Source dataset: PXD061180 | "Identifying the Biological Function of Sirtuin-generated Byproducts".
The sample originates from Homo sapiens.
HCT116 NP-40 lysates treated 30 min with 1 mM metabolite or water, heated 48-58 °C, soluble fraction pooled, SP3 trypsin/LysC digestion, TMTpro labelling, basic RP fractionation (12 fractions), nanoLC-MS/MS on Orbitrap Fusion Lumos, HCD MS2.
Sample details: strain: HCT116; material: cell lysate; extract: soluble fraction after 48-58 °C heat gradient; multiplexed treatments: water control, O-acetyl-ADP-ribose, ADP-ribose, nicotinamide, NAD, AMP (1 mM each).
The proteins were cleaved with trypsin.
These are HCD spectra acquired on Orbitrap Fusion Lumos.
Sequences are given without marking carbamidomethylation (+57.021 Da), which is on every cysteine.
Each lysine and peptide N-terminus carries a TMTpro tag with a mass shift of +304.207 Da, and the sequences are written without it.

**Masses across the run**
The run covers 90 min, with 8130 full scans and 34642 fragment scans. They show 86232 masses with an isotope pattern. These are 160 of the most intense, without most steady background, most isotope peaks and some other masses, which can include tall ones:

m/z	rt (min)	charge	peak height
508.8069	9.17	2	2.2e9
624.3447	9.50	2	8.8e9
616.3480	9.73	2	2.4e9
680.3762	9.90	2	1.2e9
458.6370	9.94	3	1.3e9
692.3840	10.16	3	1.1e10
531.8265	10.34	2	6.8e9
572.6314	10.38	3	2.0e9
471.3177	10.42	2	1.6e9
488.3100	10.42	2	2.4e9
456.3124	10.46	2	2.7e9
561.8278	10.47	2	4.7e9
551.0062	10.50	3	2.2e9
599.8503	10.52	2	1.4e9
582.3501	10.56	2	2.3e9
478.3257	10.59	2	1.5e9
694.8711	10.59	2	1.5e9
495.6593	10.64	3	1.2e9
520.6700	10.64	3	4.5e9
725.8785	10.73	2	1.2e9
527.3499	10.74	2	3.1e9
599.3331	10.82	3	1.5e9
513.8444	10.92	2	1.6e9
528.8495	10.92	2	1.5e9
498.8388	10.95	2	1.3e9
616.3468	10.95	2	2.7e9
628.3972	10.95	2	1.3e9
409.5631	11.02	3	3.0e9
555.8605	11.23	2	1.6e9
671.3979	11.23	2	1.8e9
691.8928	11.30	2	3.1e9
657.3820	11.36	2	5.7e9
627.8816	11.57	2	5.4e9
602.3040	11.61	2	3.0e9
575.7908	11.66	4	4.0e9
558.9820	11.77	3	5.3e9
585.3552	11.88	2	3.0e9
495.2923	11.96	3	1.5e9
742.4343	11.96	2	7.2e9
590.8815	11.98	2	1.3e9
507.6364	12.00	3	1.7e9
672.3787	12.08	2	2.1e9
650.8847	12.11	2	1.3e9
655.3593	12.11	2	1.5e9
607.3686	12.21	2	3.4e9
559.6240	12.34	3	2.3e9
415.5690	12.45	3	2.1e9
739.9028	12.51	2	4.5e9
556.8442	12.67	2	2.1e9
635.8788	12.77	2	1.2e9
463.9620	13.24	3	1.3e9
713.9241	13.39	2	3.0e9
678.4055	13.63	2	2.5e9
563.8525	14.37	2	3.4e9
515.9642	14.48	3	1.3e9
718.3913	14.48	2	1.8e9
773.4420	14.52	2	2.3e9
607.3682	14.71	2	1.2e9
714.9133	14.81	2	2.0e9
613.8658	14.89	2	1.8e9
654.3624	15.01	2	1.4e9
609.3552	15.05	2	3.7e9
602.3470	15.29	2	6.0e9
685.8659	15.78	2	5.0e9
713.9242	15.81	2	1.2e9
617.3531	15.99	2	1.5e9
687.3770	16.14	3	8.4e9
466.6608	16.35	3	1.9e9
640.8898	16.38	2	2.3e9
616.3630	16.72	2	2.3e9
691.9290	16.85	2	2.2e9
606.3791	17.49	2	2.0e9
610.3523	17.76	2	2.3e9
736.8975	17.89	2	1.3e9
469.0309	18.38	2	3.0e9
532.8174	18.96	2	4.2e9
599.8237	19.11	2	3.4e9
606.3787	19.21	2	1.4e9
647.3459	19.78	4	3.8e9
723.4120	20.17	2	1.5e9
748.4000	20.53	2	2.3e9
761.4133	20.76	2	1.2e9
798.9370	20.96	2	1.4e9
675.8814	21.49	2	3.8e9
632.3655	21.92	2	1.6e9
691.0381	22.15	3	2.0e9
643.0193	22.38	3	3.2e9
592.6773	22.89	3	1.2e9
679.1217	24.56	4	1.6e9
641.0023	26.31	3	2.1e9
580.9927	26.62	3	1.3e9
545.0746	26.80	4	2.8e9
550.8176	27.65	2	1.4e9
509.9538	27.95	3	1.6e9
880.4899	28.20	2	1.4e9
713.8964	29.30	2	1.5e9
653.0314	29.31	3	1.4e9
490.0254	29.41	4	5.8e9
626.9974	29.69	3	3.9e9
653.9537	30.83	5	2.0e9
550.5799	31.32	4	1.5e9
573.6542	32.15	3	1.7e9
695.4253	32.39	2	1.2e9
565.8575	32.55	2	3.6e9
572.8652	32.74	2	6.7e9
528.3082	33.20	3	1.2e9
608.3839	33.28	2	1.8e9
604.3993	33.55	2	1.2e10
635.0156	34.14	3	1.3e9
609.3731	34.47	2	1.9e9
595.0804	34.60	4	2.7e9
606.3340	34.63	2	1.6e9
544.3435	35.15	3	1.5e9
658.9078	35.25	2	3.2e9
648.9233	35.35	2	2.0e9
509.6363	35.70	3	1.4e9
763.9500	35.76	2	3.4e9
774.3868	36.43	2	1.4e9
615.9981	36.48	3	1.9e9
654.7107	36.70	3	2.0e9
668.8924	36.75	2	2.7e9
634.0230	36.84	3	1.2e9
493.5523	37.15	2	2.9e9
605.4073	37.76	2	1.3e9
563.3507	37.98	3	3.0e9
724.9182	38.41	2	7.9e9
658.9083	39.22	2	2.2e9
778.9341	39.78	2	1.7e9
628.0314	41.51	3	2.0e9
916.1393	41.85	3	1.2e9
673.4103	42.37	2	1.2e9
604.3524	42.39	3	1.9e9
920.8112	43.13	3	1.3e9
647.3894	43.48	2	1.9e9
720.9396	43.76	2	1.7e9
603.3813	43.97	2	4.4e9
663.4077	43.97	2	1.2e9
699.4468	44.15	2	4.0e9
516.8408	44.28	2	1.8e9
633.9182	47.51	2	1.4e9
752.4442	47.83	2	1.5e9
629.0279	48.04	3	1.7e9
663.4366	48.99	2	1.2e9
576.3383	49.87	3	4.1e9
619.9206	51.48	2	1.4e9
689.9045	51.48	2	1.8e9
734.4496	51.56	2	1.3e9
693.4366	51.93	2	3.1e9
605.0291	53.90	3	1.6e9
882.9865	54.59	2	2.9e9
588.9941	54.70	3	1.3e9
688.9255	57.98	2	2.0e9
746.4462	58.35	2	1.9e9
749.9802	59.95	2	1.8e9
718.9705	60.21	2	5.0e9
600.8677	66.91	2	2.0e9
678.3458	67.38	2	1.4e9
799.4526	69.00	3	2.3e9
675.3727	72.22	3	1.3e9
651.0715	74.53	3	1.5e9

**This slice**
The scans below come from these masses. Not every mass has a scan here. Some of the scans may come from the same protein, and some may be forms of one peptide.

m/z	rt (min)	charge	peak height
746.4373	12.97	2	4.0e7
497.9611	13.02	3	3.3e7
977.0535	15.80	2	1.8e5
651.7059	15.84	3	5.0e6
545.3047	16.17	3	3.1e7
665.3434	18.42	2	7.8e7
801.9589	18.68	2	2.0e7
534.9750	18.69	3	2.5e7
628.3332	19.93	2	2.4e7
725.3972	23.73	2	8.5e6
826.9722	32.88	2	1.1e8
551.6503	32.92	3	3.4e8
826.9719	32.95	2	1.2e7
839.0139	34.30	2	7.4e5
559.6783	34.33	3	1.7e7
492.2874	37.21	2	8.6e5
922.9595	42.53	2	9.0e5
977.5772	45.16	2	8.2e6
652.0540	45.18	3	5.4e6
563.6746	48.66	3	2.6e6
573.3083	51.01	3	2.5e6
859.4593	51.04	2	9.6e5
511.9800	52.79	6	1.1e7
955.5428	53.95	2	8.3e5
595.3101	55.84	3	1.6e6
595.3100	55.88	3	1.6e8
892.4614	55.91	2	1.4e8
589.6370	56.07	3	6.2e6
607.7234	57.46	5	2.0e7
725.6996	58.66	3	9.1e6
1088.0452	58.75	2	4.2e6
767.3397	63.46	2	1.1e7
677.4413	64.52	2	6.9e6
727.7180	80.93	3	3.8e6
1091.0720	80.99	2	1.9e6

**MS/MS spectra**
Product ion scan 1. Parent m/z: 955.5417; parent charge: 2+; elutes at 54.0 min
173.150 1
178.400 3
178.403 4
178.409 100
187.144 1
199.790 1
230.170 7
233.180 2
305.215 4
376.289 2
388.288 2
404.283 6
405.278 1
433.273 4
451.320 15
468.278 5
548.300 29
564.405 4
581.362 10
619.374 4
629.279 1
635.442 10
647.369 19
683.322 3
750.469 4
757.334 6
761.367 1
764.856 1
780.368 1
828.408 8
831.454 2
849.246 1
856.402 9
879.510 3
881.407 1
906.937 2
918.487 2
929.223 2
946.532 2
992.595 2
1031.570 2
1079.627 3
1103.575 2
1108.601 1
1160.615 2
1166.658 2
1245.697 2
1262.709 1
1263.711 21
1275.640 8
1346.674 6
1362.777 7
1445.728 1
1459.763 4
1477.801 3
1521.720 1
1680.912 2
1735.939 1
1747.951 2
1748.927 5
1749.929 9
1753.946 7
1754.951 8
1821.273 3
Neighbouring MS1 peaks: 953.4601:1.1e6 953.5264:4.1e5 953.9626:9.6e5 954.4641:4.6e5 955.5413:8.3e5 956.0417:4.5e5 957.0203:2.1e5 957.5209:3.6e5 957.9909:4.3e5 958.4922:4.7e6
Potential peptides:
1. QDVPSSLEDALK, probability 99%
Peak assignments: [(451.320, "y1"), (564.405, "y2"), (635.442, "y3"), (750.469, "y4"), (879.510, "y5"), (992.595, "y6"), (1079.627, "y7"), (1166.658, "y8"), (1263.711, "y9"), (1362.777, "y10"), (1477.801, "y11"), (433.273, "b1"), (548.300, "b2"), (647.369, "b3"), (831.454, "b5"), (918.487, "b6"), (1031.570, "b7"), (1160.615, "b8"), (1275.640, "b9"), (1346.674, "b10"), (1459.763, "b11"), (1245.697, "y9-H2O"), (405.278, "a1"), (619.374, "a3"), (946.532, "prec-H2O^2+"), (629.279, "internal-PSSLED"), (305.215, "cleaved tag")]

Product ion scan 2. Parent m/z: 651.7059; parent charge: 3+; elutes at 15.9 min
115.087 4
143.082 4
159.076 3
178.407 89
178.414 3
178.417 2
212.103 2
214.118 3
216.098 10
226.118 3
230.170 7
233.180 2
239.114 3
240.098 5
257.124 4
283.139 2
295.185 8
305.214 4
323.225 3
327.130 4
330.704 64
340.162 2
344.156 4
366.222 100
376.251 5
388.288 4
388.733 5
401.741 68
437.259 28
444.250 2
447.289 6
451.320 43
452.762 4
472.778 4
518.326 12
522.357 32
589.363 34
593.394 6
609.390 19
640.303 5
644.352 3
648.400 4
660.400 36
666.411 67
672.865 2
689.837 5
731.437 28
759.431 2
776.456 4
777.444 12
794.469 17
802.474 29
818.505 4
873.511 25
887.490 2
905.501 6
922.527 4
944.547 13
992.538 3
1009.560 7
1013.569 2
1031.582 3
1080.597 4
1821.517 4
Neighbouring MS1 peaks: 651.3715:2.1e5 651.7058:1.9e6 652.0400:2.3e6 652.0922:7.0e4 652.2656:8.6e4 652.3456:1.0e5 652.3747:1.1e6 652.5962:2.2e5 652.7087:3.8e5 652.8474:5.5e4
Potential peptides:
1. AAAAAAAAASQQGSAK, probability 99%
Peak assignments: [(451.320, "y1"), (522.357, "y2"), (609.390, "y3"), (666.411, "y4"), (794.469, "y5"), (922.527, "y6"), (1009.560, "y7"), (1080.597, "y8"), (376.251, "b1"), (447.289, "b2"), (518.326, "b3"), (589.363, "b4"), (660.400, "b5"), (731.437, "b6"), (802.474, "b7"), (873.511, "b8"), (944.547, "b9"), (1031.582, "b10"), (648.400, "y4-H2O"), (776.456, "y5-H2O"), (777.444, "y5-NH3"), (388.733, "y5-H2O^2+"), (905.501, "y6-NH3"), (452.762, "y6-H2O^2+"), (992.538, "y7-NH3"), (1013.569, "b10-H2O"), (115.087, "internal-AA-CO"), (143.082, "internal-AA"), (159.076, "internal-AS"), (214.118, "internal-AAA"), (216.098, "internal-SQ"), (257.124, "internal-QQ"), (344.156, "internal-SQQ"), (305.214, "cleaved tag")]

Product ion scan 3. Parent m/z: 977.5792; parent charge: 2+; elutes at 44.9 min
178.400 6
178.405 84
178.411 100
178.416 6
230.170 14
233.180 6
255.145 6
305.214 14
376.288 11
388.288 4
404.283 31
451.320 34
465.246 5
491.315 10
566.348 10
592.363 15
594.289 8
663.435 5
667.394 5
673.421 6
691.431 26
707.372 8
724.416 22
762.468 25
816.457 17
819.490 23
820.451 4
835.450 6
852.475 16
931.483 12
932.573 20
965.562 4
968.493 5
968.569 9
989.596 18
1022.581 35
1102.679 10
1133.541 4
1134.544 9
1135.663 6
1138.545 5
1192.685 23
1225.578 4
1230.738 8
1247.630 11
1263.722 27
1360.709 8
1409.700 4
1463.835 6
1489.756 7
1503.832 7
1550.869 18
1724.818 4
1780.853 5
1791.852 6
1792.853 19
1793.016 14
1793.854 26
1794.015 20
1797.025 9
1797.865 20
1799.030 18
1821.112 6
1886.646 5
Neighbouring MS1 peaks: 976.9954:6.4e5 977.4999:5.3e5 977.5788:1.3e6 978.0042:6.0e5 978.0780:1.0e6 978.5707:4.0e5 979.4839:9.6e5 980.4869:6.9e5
Potential peptides:
1. VSTVAGIGIQGTDK, probability 99%
Peak assignments: [(451.320, "y1"), (566.348, "y2"), (667.394, "y3"), (724.416, "y4"), (852.475, "y5"), (965.562, "y6"), (1022.581, "y7"), (1135.663, "y8"), (1192.685, "y9"), (1263.722, "y10"), (1463.835, "y12"), (1550.869, "y13"), (404.283, "b1"), (491.315, "b2"), (592.363, "b3"), (691.431, "b4"), (762.468, "b5"), (819.490, "b6"), (932.573, "b7"), (989.596, "b8"), (1102.679, "b9"), (1230.738, "b10"), (1503.832, "b13"), (835.450, "y5-NH3"), (673.421, "b4-H2O"), (376.288, "a1"), (663.435, "a4"), (968.569, "prec-H2O^2+"), (305.214, "cleaved tag")]
Likely co-fragmented peptide: CELLSDDSLAVSSPR, 2+, precursor 977.00. Ions: b2 594.289, b3 707.372, y8 816.457, b4 820.451, y9 931.483, y11 1133.541

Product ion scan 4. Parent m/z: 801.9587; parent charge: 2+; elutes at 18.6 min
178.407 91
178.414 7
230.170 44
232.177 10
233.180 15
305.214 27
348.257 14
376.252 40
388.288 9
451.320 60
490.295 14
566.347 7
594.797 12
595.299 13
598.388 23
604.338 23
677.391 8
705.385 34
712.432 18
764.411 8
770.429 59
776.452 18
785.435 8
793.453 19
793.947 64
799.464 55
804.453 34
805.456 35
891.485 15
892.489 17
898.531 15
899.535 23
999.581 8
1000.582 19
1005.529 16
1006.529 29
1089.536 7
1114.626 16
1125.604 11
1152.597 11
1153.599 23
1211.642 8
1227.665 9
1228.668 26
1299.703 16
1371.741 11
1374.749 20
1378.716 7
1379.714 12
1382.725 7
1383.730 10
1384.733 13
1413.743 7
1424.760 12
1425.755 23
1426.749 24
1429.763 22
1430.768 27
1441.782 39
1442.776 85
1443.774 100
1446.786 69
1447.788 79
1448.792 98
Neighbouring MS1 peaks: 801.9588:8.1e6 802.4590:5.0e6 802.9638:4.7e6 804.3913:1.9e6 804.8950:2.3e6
Potential peptides:
1. ANNTVSNFK, probability 99%
Peak assignments: [(451.320, "y1"), (598.388, "y2"), (712.432, "y3"), (799.464, "y4"), (898.531, "y5"), (999.581, "y6"), (1227.665, "y8"), (376.252, "b1"), (490.295, "b2"), (604.338, "b3"), (705.385, "b4"), (804.453, "b5"), (891.485, "b6"), (1005.529, "b7"), (1152.597, "b8"), (348.257, "a1"), (677.391, "a4"), (305.214, "cleaved tag"), (805.456, "b5 isotope")]

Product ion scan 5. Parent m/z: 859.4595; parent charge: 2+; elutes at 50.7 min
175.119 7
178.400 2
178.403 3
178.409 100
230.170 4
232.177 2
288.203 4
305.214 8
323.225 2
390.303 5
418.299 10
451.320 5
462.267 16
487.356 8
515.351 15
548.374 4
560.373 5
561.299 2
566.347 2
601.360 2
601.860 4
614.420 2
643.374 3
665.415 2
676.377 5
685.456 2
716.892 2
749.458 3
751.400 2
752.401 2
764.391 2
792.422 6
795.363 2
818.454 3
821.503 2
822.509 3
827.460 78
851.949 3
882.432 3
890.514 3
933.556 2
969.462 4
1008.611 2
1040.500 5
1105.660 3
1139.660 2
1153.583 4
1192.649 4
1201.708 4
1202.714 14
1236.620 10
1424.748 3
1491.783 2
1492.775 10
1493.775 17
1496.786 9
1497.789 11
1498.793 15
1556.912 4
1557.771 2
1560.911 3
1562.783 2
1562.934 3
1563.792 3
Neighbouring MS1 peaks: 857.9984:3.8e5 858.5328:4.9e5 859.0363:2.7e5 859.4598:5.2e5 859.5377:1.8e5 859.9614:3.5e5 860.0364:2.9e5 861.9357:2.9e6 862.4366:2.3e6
Potential peptides:
1. LM[+15.9949]LASASFDSTVR, probability 90%
Peak assignments: [(175.119, "y1"), (462.267, "y4"), (882.432, "y8"), (969.462, "y9"), (1040.500, "y10"), (1153.583, "y11"), (418.299, "b1"), (749.458, "b4"), (1236.620, "y12-CH4SO"), (614.420, "b3-CH4SO"), (685.456, "b4-CH4SO"), (1192.649, "b9-CH4SO"), (390.303, "a1"), (827.460, "prec-CH4SO^2+"), (305.214, "cleaved tag")]

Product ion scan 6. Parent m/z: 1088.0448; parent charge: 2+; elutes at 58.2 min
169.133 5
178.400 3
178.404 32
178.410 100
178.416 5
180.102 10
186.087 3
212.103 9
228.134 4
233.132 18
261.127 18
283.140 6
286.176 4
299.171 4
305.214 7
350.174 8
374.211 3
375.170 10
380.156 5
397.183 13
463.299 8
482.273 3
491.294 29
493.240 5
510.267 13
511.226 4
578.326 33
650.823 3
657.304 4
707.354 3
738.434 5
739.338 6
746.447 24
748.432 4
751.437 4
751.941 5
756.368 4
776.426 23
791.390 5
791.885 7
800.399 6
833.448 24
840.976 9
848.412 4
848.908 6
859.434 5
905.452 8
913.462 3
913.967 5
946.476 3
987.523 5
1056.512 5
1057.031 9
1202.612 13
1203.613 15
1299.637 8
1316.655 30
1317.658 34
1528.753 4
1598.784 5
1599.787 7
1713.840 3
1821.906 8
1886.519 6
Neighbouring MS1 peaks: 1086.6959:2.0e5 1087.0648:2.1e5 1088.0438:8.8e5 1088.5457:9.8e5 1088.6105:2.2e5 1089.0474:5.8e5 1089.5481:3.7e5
Potential peptides:
1. WSPTGPGTNNPNANLM[+15.9949]LA, probability 99%
Peak assignments: [(350.174, "y3"), (859.434, "y8"), (491.294, "b1"), (578.326, "b2"), (776.426, "b4"), (833.448, "b5"), (987.523, "b7"), (1202.612, "b9"), (1316.655, "b10"), (1598.784, "b13"), (286.176, "y3-CH4SO"), (1299.637, "b10-NH3"), (463.299, "a1"), (748.432, "a4"), (212.103, "internal-GPG"), (283.140, "internal-PNA"), (299.171, "internal-ANL"), (374.211, "internal-LM[+15.9949]L"), (375.170, "internal-NLM[+15.9949]"), (397.183, "internal-NPNA"), (510.267, "internal-PNANL"), (657.304, "internal-PNANLM[+15.9949]"), (305.214, "cleaved tag"), (1203.613, "b9 isotope"), (1317.658, "b10 isotope"), (1599.787, "b13 isotope")]

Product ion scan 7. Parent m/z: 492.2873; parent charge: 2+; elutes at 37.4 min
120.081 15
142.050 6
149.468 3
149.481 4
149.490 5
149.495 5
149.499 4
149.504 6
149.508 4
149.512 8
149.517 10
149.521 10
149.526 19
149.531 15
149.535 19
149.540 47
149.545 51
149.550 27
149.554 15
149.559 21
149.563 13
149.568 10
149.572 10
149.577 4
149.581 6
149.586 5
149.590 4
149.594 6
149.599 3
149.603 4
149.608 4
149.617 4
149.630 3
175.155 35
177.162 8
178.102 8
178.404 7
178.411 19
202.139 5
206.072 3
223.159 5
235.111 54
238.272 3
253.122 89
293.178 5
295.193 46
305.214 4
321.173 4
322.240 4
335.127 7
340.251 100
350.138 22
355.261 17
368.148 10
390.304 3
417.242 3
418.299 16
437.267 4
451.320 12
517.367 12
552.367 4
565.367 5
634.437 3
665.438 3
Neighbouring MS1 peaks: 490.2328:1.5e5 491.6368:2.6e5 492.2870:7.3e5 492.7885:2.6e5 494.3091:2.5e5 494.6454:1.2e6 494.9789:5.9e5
Potential peptides: no confident match

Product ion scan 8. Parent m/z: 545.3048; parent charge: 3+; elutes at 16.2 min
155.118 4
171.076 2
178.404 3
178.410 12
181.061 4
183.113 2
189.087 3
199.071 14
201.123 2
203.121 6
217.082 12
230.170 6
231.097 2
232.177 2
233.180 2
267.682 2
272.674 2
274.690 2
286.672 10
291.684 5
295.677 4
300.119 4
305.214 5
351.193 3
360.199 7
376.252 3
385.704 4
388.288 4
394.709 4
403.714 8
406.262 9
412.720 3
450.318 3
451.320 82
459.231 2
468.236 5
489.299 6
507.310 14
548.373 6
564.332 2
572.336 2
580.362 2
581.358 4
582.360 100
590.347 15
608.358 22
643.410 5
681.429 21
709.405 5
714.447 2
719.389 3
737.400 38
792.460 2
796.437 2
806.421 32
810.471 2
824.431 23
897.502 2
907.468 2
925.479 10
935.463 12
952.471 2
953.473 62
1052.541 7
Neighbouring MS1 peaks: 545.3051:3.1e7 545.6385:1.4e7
Potential peptides:
1. TTTESEVMK, probability 99%
Peak assignments: [(451.320, "y1"), (582.360, "y2"), (291.684, "y2^2+"), (681.429, "y3"), (810.471, "y4"), (897.502, "y5"), (406.262, "b1"), (507.310, "b2"), (608.358, "b3"), (737.400, "b4"), (824.431, "b5"), (953.473, "b6"), (1052.541, "b7"), (792.460, "y4-H2O"), (489.299, "b2-H2O"), (590.347, "b3-H2O"), (719.389, "b4-H2O"), (806.421, "b5-H2O"), (935.463, "b6-H2O"), (580.362, "a3"), (709.405, "a4"), (796.437, "a5"), (925.479, "a6"), (189.087, "internal-ES-CO"), (199.071, "internal-ES-H2O"), (217.082, "internal-ES"), (231.097, "internal-TE"), (305.214, "cleaved tag")]

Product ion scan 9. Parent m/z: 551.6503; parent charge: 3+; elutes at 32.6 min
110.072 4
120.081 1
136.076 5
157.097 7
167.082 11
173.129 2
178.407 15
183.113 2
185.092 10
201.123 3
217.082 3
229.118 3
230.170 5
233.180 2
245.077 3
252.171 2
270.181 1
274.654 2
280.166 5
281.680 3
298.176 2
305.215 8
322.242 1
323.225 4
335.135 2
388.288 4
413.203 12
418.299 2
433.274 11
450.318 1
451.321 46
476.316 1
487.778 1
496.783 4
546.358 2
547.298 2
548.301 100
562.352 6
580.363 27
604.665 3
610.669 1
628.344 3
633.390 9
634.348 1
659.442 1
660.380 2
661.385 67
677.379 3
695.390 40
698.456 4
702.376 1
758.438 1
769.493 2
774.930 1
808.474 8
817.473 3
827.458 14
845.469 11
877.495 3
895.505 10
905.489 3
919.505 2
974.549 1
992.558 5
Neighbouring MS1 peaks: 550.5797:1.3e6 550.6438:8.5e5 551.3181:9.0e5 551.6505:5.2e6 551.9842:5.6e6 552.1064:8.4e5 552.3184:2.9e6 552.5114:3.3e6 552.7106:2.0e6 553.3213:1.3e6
Potential peptides:
1. QDLPSLDEK, probability 99%
Peak assignments: [(451.321, "y1"), (580.363, "y2"), (695.390, "y3"), (808.474, "y4"), (895.505, "y5"), (992.558, "y6"), (496.783, "y6^2+"), (433.274, "b1"), (548.301, "b2"), (661.385, "b3"), (758.438, "b4"), (845.469, "b5"), (562.352, "y2-H2O"), (281.680, "y2-H2O^2+"), (677.379, "y3-H2O"), (877.495, "y5-H2O"), (974.549, "y6-H2O"), (487.778, "y6-H2O^2+"), (827.458, "b5-H2O"), (633.390, "a3"), (817.473, "a5"), (157.097, "internal-PS-CO"), (167.082, "internal-PS-H2O"), (173.129, "internal-SL-CO"), (183.113, "internal-SL-H2O"), (185.092, "internal-PS"), (201.123, "internal-SL"), (217.082, "internal-DE-CO"), (229.118, "internal-DL"), (245.077, "internal-DE"), (280.166, "internal-LPS-H2O"), (298.176, "internal-LPS"), (413.203, "internal-DLPS"), (305.215, "cleaved tag")]

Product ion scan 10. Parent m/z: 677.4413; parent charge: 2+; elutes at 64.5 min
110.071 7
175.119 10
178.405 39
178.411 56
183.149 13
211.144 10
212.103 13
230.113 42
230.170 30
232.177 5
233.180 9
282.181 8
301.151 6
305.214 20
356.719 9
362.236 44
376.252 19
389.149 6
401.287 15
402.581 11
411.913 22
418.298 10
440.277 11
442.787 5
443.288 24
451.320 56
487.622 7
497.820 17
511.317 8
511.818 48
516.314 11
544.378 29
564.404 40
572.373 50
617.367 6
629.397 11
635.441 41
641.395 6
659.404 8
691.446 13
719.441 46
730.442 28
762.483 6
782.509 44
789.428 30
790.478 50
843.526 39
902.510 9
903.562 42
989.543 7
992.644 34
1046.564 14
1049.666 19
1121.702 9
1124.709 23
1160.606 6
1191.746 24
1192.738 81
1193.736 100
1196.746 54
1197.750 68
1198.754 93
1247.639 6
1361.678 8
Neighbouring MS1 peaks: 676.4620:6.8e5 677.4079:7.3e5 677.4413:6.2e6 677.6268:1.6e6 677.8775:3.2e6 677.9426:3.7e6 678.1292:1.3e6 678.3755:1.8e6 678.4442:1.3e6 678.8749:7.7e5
Potential peptides:
1. GPIFALK, probability 98%
Peak assignments: [(451.320, "y1"), (564.404, "y2"), (635.441, "y3"), (782.509, "y4"), (992.644, "y6"), (362.236, "b1"), (572.373, "b3"), (719.441, "b4"), (790.478, "b5"), (903.562, "b6"), (544.378, "a3"), (691.446, "a4"), (762.483, "a5"), (305.214, "cleaved tag")]

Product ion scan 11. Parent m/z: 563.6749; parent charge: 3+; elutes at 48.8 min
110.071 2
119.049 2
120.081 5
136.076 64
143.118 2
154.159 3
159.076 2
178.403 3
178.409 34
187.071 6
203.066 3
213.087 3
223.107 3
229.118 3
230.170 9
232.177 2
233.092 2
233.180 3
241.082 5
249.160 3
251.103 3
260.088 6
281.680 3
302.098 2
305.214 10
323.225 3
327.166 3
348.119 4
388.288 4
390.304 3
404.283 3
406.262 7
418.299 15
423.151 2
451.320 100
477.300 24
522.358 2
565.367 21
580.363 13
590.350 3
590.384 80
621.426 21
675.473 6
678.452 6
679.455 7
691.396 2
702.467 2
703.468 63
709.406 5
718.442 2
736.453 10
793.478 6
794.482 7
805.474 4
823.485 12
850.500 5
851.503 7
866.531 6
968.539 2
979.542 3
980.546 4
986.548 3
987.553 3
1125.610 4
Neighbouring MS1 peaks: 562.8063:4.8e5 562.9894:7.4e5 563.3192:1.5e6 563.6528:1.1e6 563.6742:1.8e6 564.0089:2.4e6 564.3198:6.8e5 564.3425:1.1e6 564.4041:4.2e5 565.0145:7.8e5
Potential peptides:
1. TALIYSDGLK, probability 99%
Peak assignments: [(451.320, "y1"), (621.426, "y3"), (736.453, "y4"), (823.485, "y5"), (986.548, "y6"), (406.262, "b1"), (477.300, "b2"), (590.384, "b3"), (703.468, "b4"), (866.531, "b5"), (1125.610, "b8"), (718.442, "y4-H2O"), (805.474, "y5-H2O"), (968.539, "y6-H2O"), (675.473, "a4"), (203.066, "internal-SD"), (223.107, "internal-YS-CO"), (233.092, "internal-YS-H2O"), (251.103, "internal-YS"), (260.088, "internal-SDG"), (423.151, "internal-YSDG"), (136.076, "imm. Y"), (305.214, "cleaved tag"), (987.553, "y6 isotope")]

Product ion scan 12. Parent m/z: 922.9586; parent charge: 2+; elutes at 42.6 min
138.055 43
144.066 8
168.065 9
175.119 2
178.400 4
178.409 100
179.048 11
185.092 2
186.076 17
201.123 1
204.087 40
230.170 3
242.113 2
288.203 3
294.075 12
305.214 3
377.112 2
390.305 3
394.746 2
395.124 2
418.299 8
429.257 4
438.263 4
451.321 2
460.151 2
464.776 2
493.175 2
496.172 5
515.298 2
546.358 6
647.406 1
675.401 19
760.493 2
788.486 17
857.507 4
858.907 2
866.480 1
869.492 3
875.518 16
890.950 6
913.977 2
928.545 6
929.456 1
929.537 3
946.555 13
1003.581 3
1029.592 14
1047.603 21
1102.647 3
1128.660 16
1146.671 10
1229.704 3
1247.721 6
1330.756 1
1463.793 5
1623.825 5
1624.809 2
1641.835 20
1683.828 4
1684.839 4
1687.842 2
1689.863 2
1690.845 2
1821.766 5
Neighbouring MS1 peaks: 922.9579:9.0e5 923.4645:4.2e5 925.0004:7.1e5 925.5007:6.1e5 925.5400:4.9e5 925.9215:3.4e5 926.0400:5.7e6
Potential peptides:
1. IQELSATVTTDC with O-linked sugar of composition HexNAc1 (+203.079 Da) (unlocalised), probability 90%
Peak assignments: [(179.048, "y1"), (294.075, "y2"), (395.124, "y3"), (496.172, "y4"), (418.299, "b1"), (546.358, "b2"), (675.401, "b3"), (788.486, "b4"), (875.518, "b5"), (946.555, "b6"), (1047.603, "b7"), (1146.671, "b8"), (1247.721, "b9"), (1463.793, "b11"), (377.112, "y3-H2O"), (857.507, "b5-H2O"), (928.545, "b6-H2O"), (929.537, "b6-NH3"), (1029.592, "b7-H2O"), (1128.660, "b8-H2O"), (1229.704, "b9-H2O"), (1330.756, "b10-H2O"), (390.305, "a1"), (647.406, "a3"), (760.493, "a4"), (138.055, "HexNAc fragment"), (144.066, "HexNAc fragment"), (168.065, "HexNAc-2H2O"), (186.076, "HexNAc-H2O"), (204.087, "HexNAc"), (1641.835, "Y0"), (201.123, "internal-LS"), (305.214, "cleaved tag")]

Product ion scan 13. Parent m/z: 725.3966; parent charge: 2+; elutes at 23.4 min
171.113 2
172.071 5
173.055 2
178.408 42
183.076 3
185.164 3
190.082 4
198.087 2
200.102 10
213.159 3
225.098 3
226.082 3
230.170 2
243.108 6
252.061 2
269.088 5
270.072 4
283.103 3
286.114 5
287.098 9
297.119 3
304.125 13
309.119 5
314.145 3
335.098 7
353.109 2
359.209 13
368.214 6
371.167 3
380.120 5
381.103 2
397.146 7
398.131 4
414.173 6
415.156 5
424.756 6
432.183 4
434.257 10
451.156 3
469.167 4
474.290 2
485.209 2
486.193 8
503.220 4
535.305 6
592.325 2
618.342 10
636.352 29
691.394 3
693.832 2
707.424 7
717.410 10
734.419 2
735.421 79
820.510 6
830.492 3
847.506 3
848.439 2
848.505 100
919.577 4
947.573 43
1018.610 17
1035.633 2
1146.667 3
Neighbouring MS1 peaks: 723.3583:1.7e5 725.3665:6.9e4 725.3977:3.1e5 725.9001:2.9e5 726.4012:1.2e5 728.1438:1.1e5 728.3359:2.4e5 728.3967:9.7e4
Potential peptides:
1. ETTVLVAQNGN, probability 99%
Peak assignments: [(190.082, "y2"), (304.125, "y3"), (432.183, "y4"), (503.220, "y5"), (434.257, "b1"), (535.305, "b2"), (636.352, "b3"), (735.421, "b4"), (848.505, "b5"), (947.573, "b6"), (1018.610, "b7"), (1146.667, "b8"), (172.071, "y2-H2O"), (173.055, "y2-NH3"), (286.114, "y3-H2O"), (287.098, "y3-NH3"), (414.173, "y4-H2O"), (415.156, "y4-NH3"), (486.193, "y5-NH3"), (618.342, "b3-H2O"), (717.410, "b4-H2O"), (830.492, "b5-H2O"), (707.424, "a4"), (820.510, "a5"), (919.577, "a6"), (171.113, "internal-VA"), (185.164, "internal-VL-CO"), (200.102, "internal-AQ"), (213.159, "internal-VL"), (243.108, "internal-QN"), (314.145, "internal-AQN"), (371.167, "internal-AQNG")]

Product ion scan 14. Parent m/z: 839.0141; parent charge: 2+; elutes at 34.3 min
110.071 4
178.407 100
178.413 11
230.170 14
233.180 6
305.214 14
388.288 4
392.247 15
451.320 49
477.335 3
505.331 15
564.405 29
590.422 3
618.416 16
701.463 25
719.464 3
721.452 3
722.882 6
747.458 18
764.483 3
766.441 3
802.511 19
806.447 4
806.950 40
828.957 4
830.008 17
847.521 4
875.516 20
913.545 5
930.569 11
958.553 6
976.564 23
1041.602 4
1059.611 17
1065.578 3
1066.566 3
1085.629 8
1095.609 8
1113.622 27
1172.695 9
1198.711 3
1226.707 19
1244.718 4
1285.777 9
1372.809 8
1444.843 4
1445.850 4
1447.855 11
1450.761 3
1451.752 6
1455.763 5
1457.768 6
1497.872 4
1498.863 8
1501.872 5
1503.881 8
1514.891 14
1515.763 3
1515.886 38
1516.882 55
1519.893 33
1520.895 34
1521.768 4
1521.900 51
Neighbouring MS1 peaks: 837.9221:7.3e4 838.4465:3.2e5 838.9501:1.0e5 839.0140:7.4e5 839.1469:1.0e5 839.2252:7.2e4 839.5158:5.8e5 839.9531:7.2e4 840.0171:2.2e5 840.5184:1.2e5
Potential peptides:
1. SLLEQTHLK, probability 99%
Peak assignments: [(451.320, "y1"), (564.405, "y2"), (701.463, "y3"), (802.511, "y4"), (930.569, "y5"), (1059.611, "y6"), (1172.695, "y7"), (1285.777, "y8"), (392.247, "b1"), (505.331, "b2"), (618.416, "b3"), (747.458, "b4"), (875.516, "b5"), (976.564, "b6"), (1113.622, "b7"), (1226.707, "b8"), (913.545, "y5-NH3"), (1041.602, "y6-H2O"), (958.553, "b6-H2O"), (1095.609, "b7-H2O"), (477.335, "a2"), (590.422, "a3"), (719.464, "a4"), (847.521, "a5"), (1085.629, "a7"), (1198.711, "a8"), (830.008, "prec-H2O^2+"), (110.071, "imm. H"), (305.214, "cleaved tag")]

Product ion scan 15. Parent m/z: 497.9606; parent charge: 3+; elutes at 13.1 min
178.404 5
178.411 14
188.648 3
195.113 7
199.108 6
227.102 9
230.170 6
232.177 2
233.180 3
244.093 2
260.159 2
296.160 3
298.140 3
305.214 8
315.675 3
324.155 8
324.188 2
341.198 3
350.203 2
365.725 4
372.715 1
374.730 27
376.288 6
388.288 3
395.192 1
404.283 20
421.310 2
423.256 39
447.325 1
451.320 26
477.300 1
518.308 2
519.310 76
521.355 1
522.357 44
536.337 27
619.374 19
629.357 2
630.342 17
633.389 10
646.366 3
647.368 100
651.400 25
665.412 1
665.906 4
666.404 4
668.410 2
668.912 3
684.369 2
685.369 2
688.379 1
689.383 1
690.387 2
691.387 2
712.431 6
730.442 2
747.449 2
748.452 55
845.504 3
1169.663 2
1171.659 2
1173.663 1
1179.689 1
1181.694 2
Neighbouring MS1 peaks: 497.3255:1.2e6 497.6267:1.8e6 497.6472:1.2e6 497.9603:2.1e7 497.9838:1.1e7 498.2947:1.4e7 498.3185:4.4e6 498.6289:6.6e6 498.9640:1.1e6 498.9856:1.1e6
Potential peptides:
1. VDQPPEAK, probability 99%
Peak assignments: [(451.320, "y1"), (522.357, "y2"), (651.400, "y3"), (748.452, "y4"), (374.730, "y4^2+"), (845.504, "y5"), (423.256, "y5^2+"), (404.283, "b1"), (519.310, "b2"), (647.368, "b3"), (633.389, "y3-H2O"), (730.442, "y4-H2O"), (365.725, "y4-H2O^2+"), (629.357, "b3-H2O"), (630.342, "b3-NH3"), (376.288, "a1"), (619.374, "a3"), (195.113, "internal-PP"), (199.108, "internal-PE-CO"), (227.102, "internal-PE"), (244.093, "internal-DQ"), (298.140, "internal-PEA"), (324.155, "internal-PPE"), (395.192, "internal-PPEA"), (305.214, "cleaved tag")]

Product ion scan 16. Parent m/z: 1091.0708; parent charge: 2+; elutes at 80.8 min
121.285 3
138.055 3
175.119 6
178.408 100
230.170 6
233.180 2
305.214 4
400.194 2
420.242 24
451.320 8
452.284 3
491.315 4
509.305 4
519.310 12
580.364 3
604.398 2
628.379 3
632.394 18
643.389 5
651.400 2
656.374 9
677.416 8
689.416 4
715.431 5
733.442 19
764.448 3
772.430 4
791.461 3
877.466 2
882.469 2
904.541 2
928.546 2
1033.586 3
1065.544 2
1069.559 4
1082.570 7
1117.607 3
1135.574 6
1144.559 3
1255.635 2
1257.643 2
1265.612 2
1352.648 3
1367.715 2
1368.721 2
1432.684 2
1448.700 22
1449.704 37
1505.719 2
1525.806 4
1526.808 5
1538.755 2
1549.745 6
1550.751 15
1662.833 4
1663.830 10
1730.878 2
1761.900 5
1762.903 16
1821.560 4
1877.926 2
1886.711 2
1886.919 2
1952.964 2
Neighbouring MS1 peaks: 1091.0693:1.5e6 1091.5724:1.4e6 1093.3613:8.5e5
Potential peptides:
1. DVLTPSEAYEELLNQR, probability 99%
Peak assignments: [(175.119, "y1"), (643.389, "y5"), (772.430, "y6"), (1135.574, "y9"), (1448.700, "y12"), (1549.745, "y13"), (1662.833, "y14"), (1761.900, "y15"), (420.242, "b1"), (519.310, "b2"), (632.394, "b3"), (733.442, "b4"), (1117.607, "b8"), (1538.755, "b11"), (400.194, "y3-NH3"), (715.431, "b4-H2O"), (491.315, "a2"), (604.398, "a3"), (305.214, "cleaved tag"), (1449.704, "y12 isotope")]

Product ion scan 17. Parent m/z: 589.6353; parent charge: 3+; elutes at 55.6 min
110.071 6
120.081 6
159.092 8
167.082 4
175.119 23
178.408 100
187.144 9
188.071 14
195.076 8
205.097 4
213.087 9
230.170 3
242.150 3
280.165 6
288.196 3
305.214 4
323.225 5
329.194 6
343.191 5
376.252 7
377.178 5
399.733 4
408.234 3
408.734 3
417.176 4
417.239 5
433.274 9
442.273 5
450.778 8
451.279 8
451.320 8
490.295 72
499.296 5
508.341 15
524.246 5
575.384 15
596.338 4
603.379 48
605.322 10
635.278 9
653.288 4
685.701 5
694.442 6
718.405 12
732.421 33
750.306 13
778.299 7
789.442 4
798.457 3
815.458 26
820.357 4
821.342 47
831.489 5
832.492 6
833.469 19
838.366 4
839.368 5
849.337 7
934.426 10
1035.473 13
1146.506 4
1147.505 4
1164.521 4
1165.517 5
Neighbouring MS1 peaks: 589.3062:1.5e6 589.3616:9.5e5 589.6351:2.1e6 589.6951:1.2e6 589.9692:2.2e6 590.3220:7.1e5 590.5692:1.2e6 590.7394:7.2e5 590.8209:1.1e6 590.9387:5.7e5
Potential peptides:
1. AGGIETIAN[-17.0265]EFSDR, probability 75%
Peak assignments: [(175.119, "y1"), (377.178, "y3"), (524.246, "y4"), (653.288, "y5"), (750.306, "y6"), (821.342, "y7"), (934.426, "y8"), (1035.473, "y9"), (1164.521, "y10"), (376.252, "b1"), (433.274, "b2"), (490.295, "b3"), (603.379, "b4"), (732.421, "b5"), (833.469, "b6"), (635.278, "y5-H2O"), (1146.506, "y10-H2O"), (815.458, "b6-H2O"), (575.384, "a4"), (120.081, "imm. F"), (305.214, "cleaved tag"), (1147.505, "y10-H2O isotope"), (1165.517, "y10 isotope")]

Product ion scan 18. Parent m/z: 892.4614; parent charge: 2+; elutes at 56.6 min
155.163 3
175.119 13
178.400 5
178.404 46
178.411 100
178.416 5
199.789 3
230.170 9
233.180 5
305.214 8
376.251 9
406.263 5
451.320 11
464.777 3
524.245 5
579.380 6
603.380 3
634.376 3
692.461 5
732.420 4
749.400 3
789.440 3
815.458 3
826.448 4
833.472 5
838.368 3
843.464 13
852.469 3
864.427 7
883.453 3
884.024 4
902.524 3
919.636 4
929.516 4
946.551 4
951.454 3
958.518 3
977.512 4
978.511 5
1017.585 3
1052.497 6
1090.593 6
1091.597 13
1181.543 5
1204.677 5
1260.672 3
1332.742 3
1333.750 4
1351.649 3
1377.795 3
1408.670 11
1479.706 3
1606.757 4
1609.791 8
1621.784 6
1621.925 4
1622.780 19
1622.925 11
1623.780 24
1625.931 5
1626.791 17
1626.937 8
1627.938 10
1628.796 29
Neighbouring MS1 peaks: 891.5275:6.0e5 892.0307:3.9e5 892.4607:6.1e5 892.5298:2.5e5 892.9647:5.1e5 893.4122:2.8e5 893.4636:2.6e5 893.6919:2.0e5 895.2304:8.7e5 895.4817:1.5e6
Potential peptides:
1. AGGIETIANEFSDR, probability 99%
Peak assignments: [(175.119, "y1"), (524.245, "y4"), (838.368, "y7"), (951.454, "y8"), (1052.497, "y9"), (1181.543, "y10"), (1351.649, "y12"), (1408.670, "y13"), (376.251, "b1"), (603.380, "b4"), (732.420, "b5"), (833.472, "b6"), (946.551, "b7"), (1017.585, "b8"), (1260.672, "b10"), (1609.791, "b13"), (815.458, "b6-H2O"), (883.453, "prec-H2O^2+"), (305.214, "cleaved tag")]

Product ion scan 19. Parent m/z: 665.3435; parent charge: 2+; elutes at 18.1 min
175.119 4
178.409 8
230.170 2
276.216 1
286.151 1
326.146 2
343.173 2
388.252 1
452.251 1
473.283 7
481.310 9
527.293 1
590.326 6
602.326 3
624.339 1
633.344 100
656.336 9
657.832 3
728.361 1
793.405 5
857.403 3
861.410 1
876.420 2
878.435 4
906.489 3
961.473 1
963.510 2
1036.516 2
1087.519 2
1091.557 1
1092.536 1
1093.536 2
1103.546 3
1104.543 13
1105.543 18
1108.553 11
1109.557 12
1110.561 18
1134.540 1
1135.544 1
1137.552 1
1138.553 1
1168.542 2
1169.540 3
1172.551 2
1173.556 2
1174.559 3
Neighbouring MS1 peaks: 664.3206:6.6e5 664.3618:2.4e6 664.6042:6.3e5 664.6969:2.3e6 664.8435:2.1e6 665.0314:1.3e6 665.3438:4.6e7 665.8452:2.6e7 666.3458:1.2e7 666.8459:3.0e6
Potential peptides:
1. M[+15.9949]FEELGQR, probability 90%
Peak assignments: [(175.119, "y1"), (473.283, "y4"), (602.326, "y5"), (878.435, "y7"), (452.251, "b1"), (728.361, "b3"), (857.403, "b4"), (286.151, "y2-NH3"), (343.173, "y3-NH3"), (861.410, "y7-NH3"), (793.405, "b4-CH4SO"), (906.489, "b5-CH4SO"), (963.510, "b6-CH4SO"), (1137.552, "b7-H2O"), (633.344, "prec-CH4SO^2+"), (656.336, "prec-H2O^2+"), (1138.553, "b7-H2O isotope")]

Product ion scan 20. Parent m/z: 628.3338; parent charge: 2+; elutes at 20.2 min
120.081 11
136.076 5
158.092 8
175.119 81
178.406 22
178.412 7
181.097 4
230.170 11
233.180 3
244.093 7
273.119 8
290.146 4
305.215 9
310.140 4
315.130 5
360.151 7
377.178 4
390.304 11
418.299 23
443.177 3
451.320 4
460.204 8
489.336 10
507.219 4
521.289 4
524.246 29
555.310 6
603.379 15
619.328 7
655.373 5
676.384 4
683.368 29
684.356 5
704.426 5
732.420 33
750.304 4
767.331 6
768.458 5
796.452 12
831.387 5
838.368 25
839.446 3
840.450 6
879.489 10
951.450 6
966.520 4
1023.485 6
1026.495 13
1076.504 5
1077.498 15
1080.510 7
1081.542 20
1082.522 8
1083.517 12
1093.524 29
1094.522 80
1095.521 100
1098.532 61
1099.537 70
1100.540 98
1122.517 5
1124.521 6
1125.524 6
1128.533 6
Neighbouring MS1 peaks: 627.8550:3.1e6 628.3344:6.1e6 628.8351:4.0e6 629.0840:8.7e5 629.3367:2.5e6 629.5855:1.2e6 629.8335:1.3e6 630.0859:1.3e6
Relative to scan 18, this peptide measures about 528.26 Da lighter. Recurring here: that scan's y1, y4 and y7. Moved by the same mass: that scan's b7 to 418.299 (b1 here), b8 to 489.336 (b2 here), b10 to 732.420 (b4 here), b13 to 1081.542 (b7 here).
Potential peptides:
1. IANEFSDR, probability 99%
Peak assignments: [(175.119, "y1"), (290.146, "y2"), (377.178, "y3"), (524.246, "y4"), (767.331, "y6"), (838.368, "y7"), (418.299, "b1"), (489.336, "b2"), (603.379, "b3"), (732.420, "b4"), (879.489, "b5"), (966.520, "b6"), (1081.542, "b7"), (158.092, "y1-NH3"), (273.119, "y2-NH3"), (360.151, "y3-NH3"), (507.219, "y4-NH3"), (750.304, "y6-NH3"), (390.304, "a1"), (704.426, "a4"), (619.328, "prec-H2O^2+"), (315.130, "internal-ANE"), (120.081, "imm. F"), (305.215, "cleaved tag")]

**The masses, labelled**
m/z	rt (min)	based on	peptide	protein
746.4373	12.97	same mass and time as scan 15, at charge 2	VDQPPEAK	HSPH1
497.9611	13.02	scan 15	VDQPPEAK	HSPH1
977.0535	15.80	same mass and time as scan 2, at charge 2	AAAAAAAAASQQGSAK	TBL1XR1
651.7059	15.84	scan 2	AAAAAAAAASQQGSAK	TBL1XR1
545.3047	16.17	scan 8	TTTESEVMK	MTHFD1
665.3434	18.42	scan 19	M[+15.9949]FEELGQR	HSPH1
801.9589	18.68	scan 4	ANNTVSNFK	HSPH1
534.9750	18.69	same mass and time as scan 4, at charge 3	ANNTVSNFK	HSPH1
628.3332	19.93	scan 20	IANEFSDR	HSPH1
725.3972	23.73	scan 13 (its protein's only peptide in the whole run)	ETTVLVAQNGN	VCAN (rests on one peptide)
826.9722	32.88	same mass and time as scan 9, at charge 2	QDLPSLDEK	HSPH1
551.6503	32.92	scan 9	QDLPSLDEK	HSPH1
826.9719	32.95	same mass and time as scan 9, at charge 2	QDLPSLDEK	HSPH1
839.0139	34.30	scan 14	SLLEQTHLK	HSPH1
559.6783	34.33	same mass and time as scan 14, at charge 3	SLLEQTHLK	HSPH1
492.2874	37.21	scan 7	unassigned	-
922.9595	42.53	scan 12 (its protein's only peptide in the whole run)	IQELSATVTTDC with O-linked sugar of composition HexNAc1 (+203.079 Da) (unlocalised)	TRIP6 (rests on one peptide)
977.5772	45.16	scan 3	VSTVAGIGIQGTDK	NHLRC2
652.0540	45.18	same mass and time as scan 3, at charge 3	VSTVAGIGIQGTDK	NHLRC2
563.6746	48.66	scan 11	TALIYSDGLK	KNTC1
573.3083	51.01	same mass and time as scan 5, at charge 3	LM[+15.9949]LASASFDSTVR	TBL1XR1 (or a close relative)
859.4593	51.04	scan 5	LM[+15.9949]LASASFDSTVR	TBL1XR1 (or a close relative)
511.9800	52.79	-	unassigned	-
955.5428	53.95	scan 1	QDVPSSLEDALK	KNTC1
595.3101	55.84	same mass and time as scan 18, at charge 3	AGGIETIANEFSDR	HSPH1
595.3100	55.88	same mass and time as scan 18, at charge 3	AGGIETIANEFSDR	HSPH1
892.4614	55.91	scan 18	AGGIETIANEFSDR	HSPH1
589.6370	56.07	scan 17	AGGIETIAN[-17.0265]EFSDR (uncertain)	HSPH1, if the peptide is right
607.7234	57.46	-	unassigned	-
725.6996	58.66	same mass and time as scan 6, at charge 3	WSPTGPGTNNPNANLM[+15.9949]LA	TBL1XR1
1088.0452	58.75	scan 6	WSPTGPGTNNPNANLM[+15.9949]LA	TBL1XR1
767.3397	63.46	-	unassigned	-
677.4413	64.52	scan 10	GPIFALK	TBL1XR1 (or a close relative)
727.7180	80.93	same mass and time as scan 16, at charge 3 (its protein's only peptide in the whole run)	DVLTPSEAYEELLNQR	CSPP1 (rests on one peptide)
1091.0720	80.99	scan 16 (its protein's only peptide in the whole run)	DVLTPSEAYEELLNQR	CSPP1 (rests on one peptide)

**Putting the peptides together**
- Scans 1 and 11: 2 peptides of Kinetochore-associated protein 1 (KNTC1, P50748). These scans cover residues 504-513 and 871-882 of its 2209 residues.
- Scans 2, 5, 6 and 10: 4 peptides of F-box-like/WD repeat-containing protein TBL1XR1 (TBL1XR1, Q9BZK7). These scans cover residues 110-125, 267-273 and 399-425 of its 514 residues. 2 of the peptides could also come from a close relative.
- Scans 4, 9, 14, 15, 18, 19 and 20: 7 peptides of Heat shock protein 105 kDa (HSPH1, Q92598). These scans cover residues 20-33, 60-68, 186-194, 323-331, 578-585 and 715-722 of its 858 residues. Scan 17 may belong here too.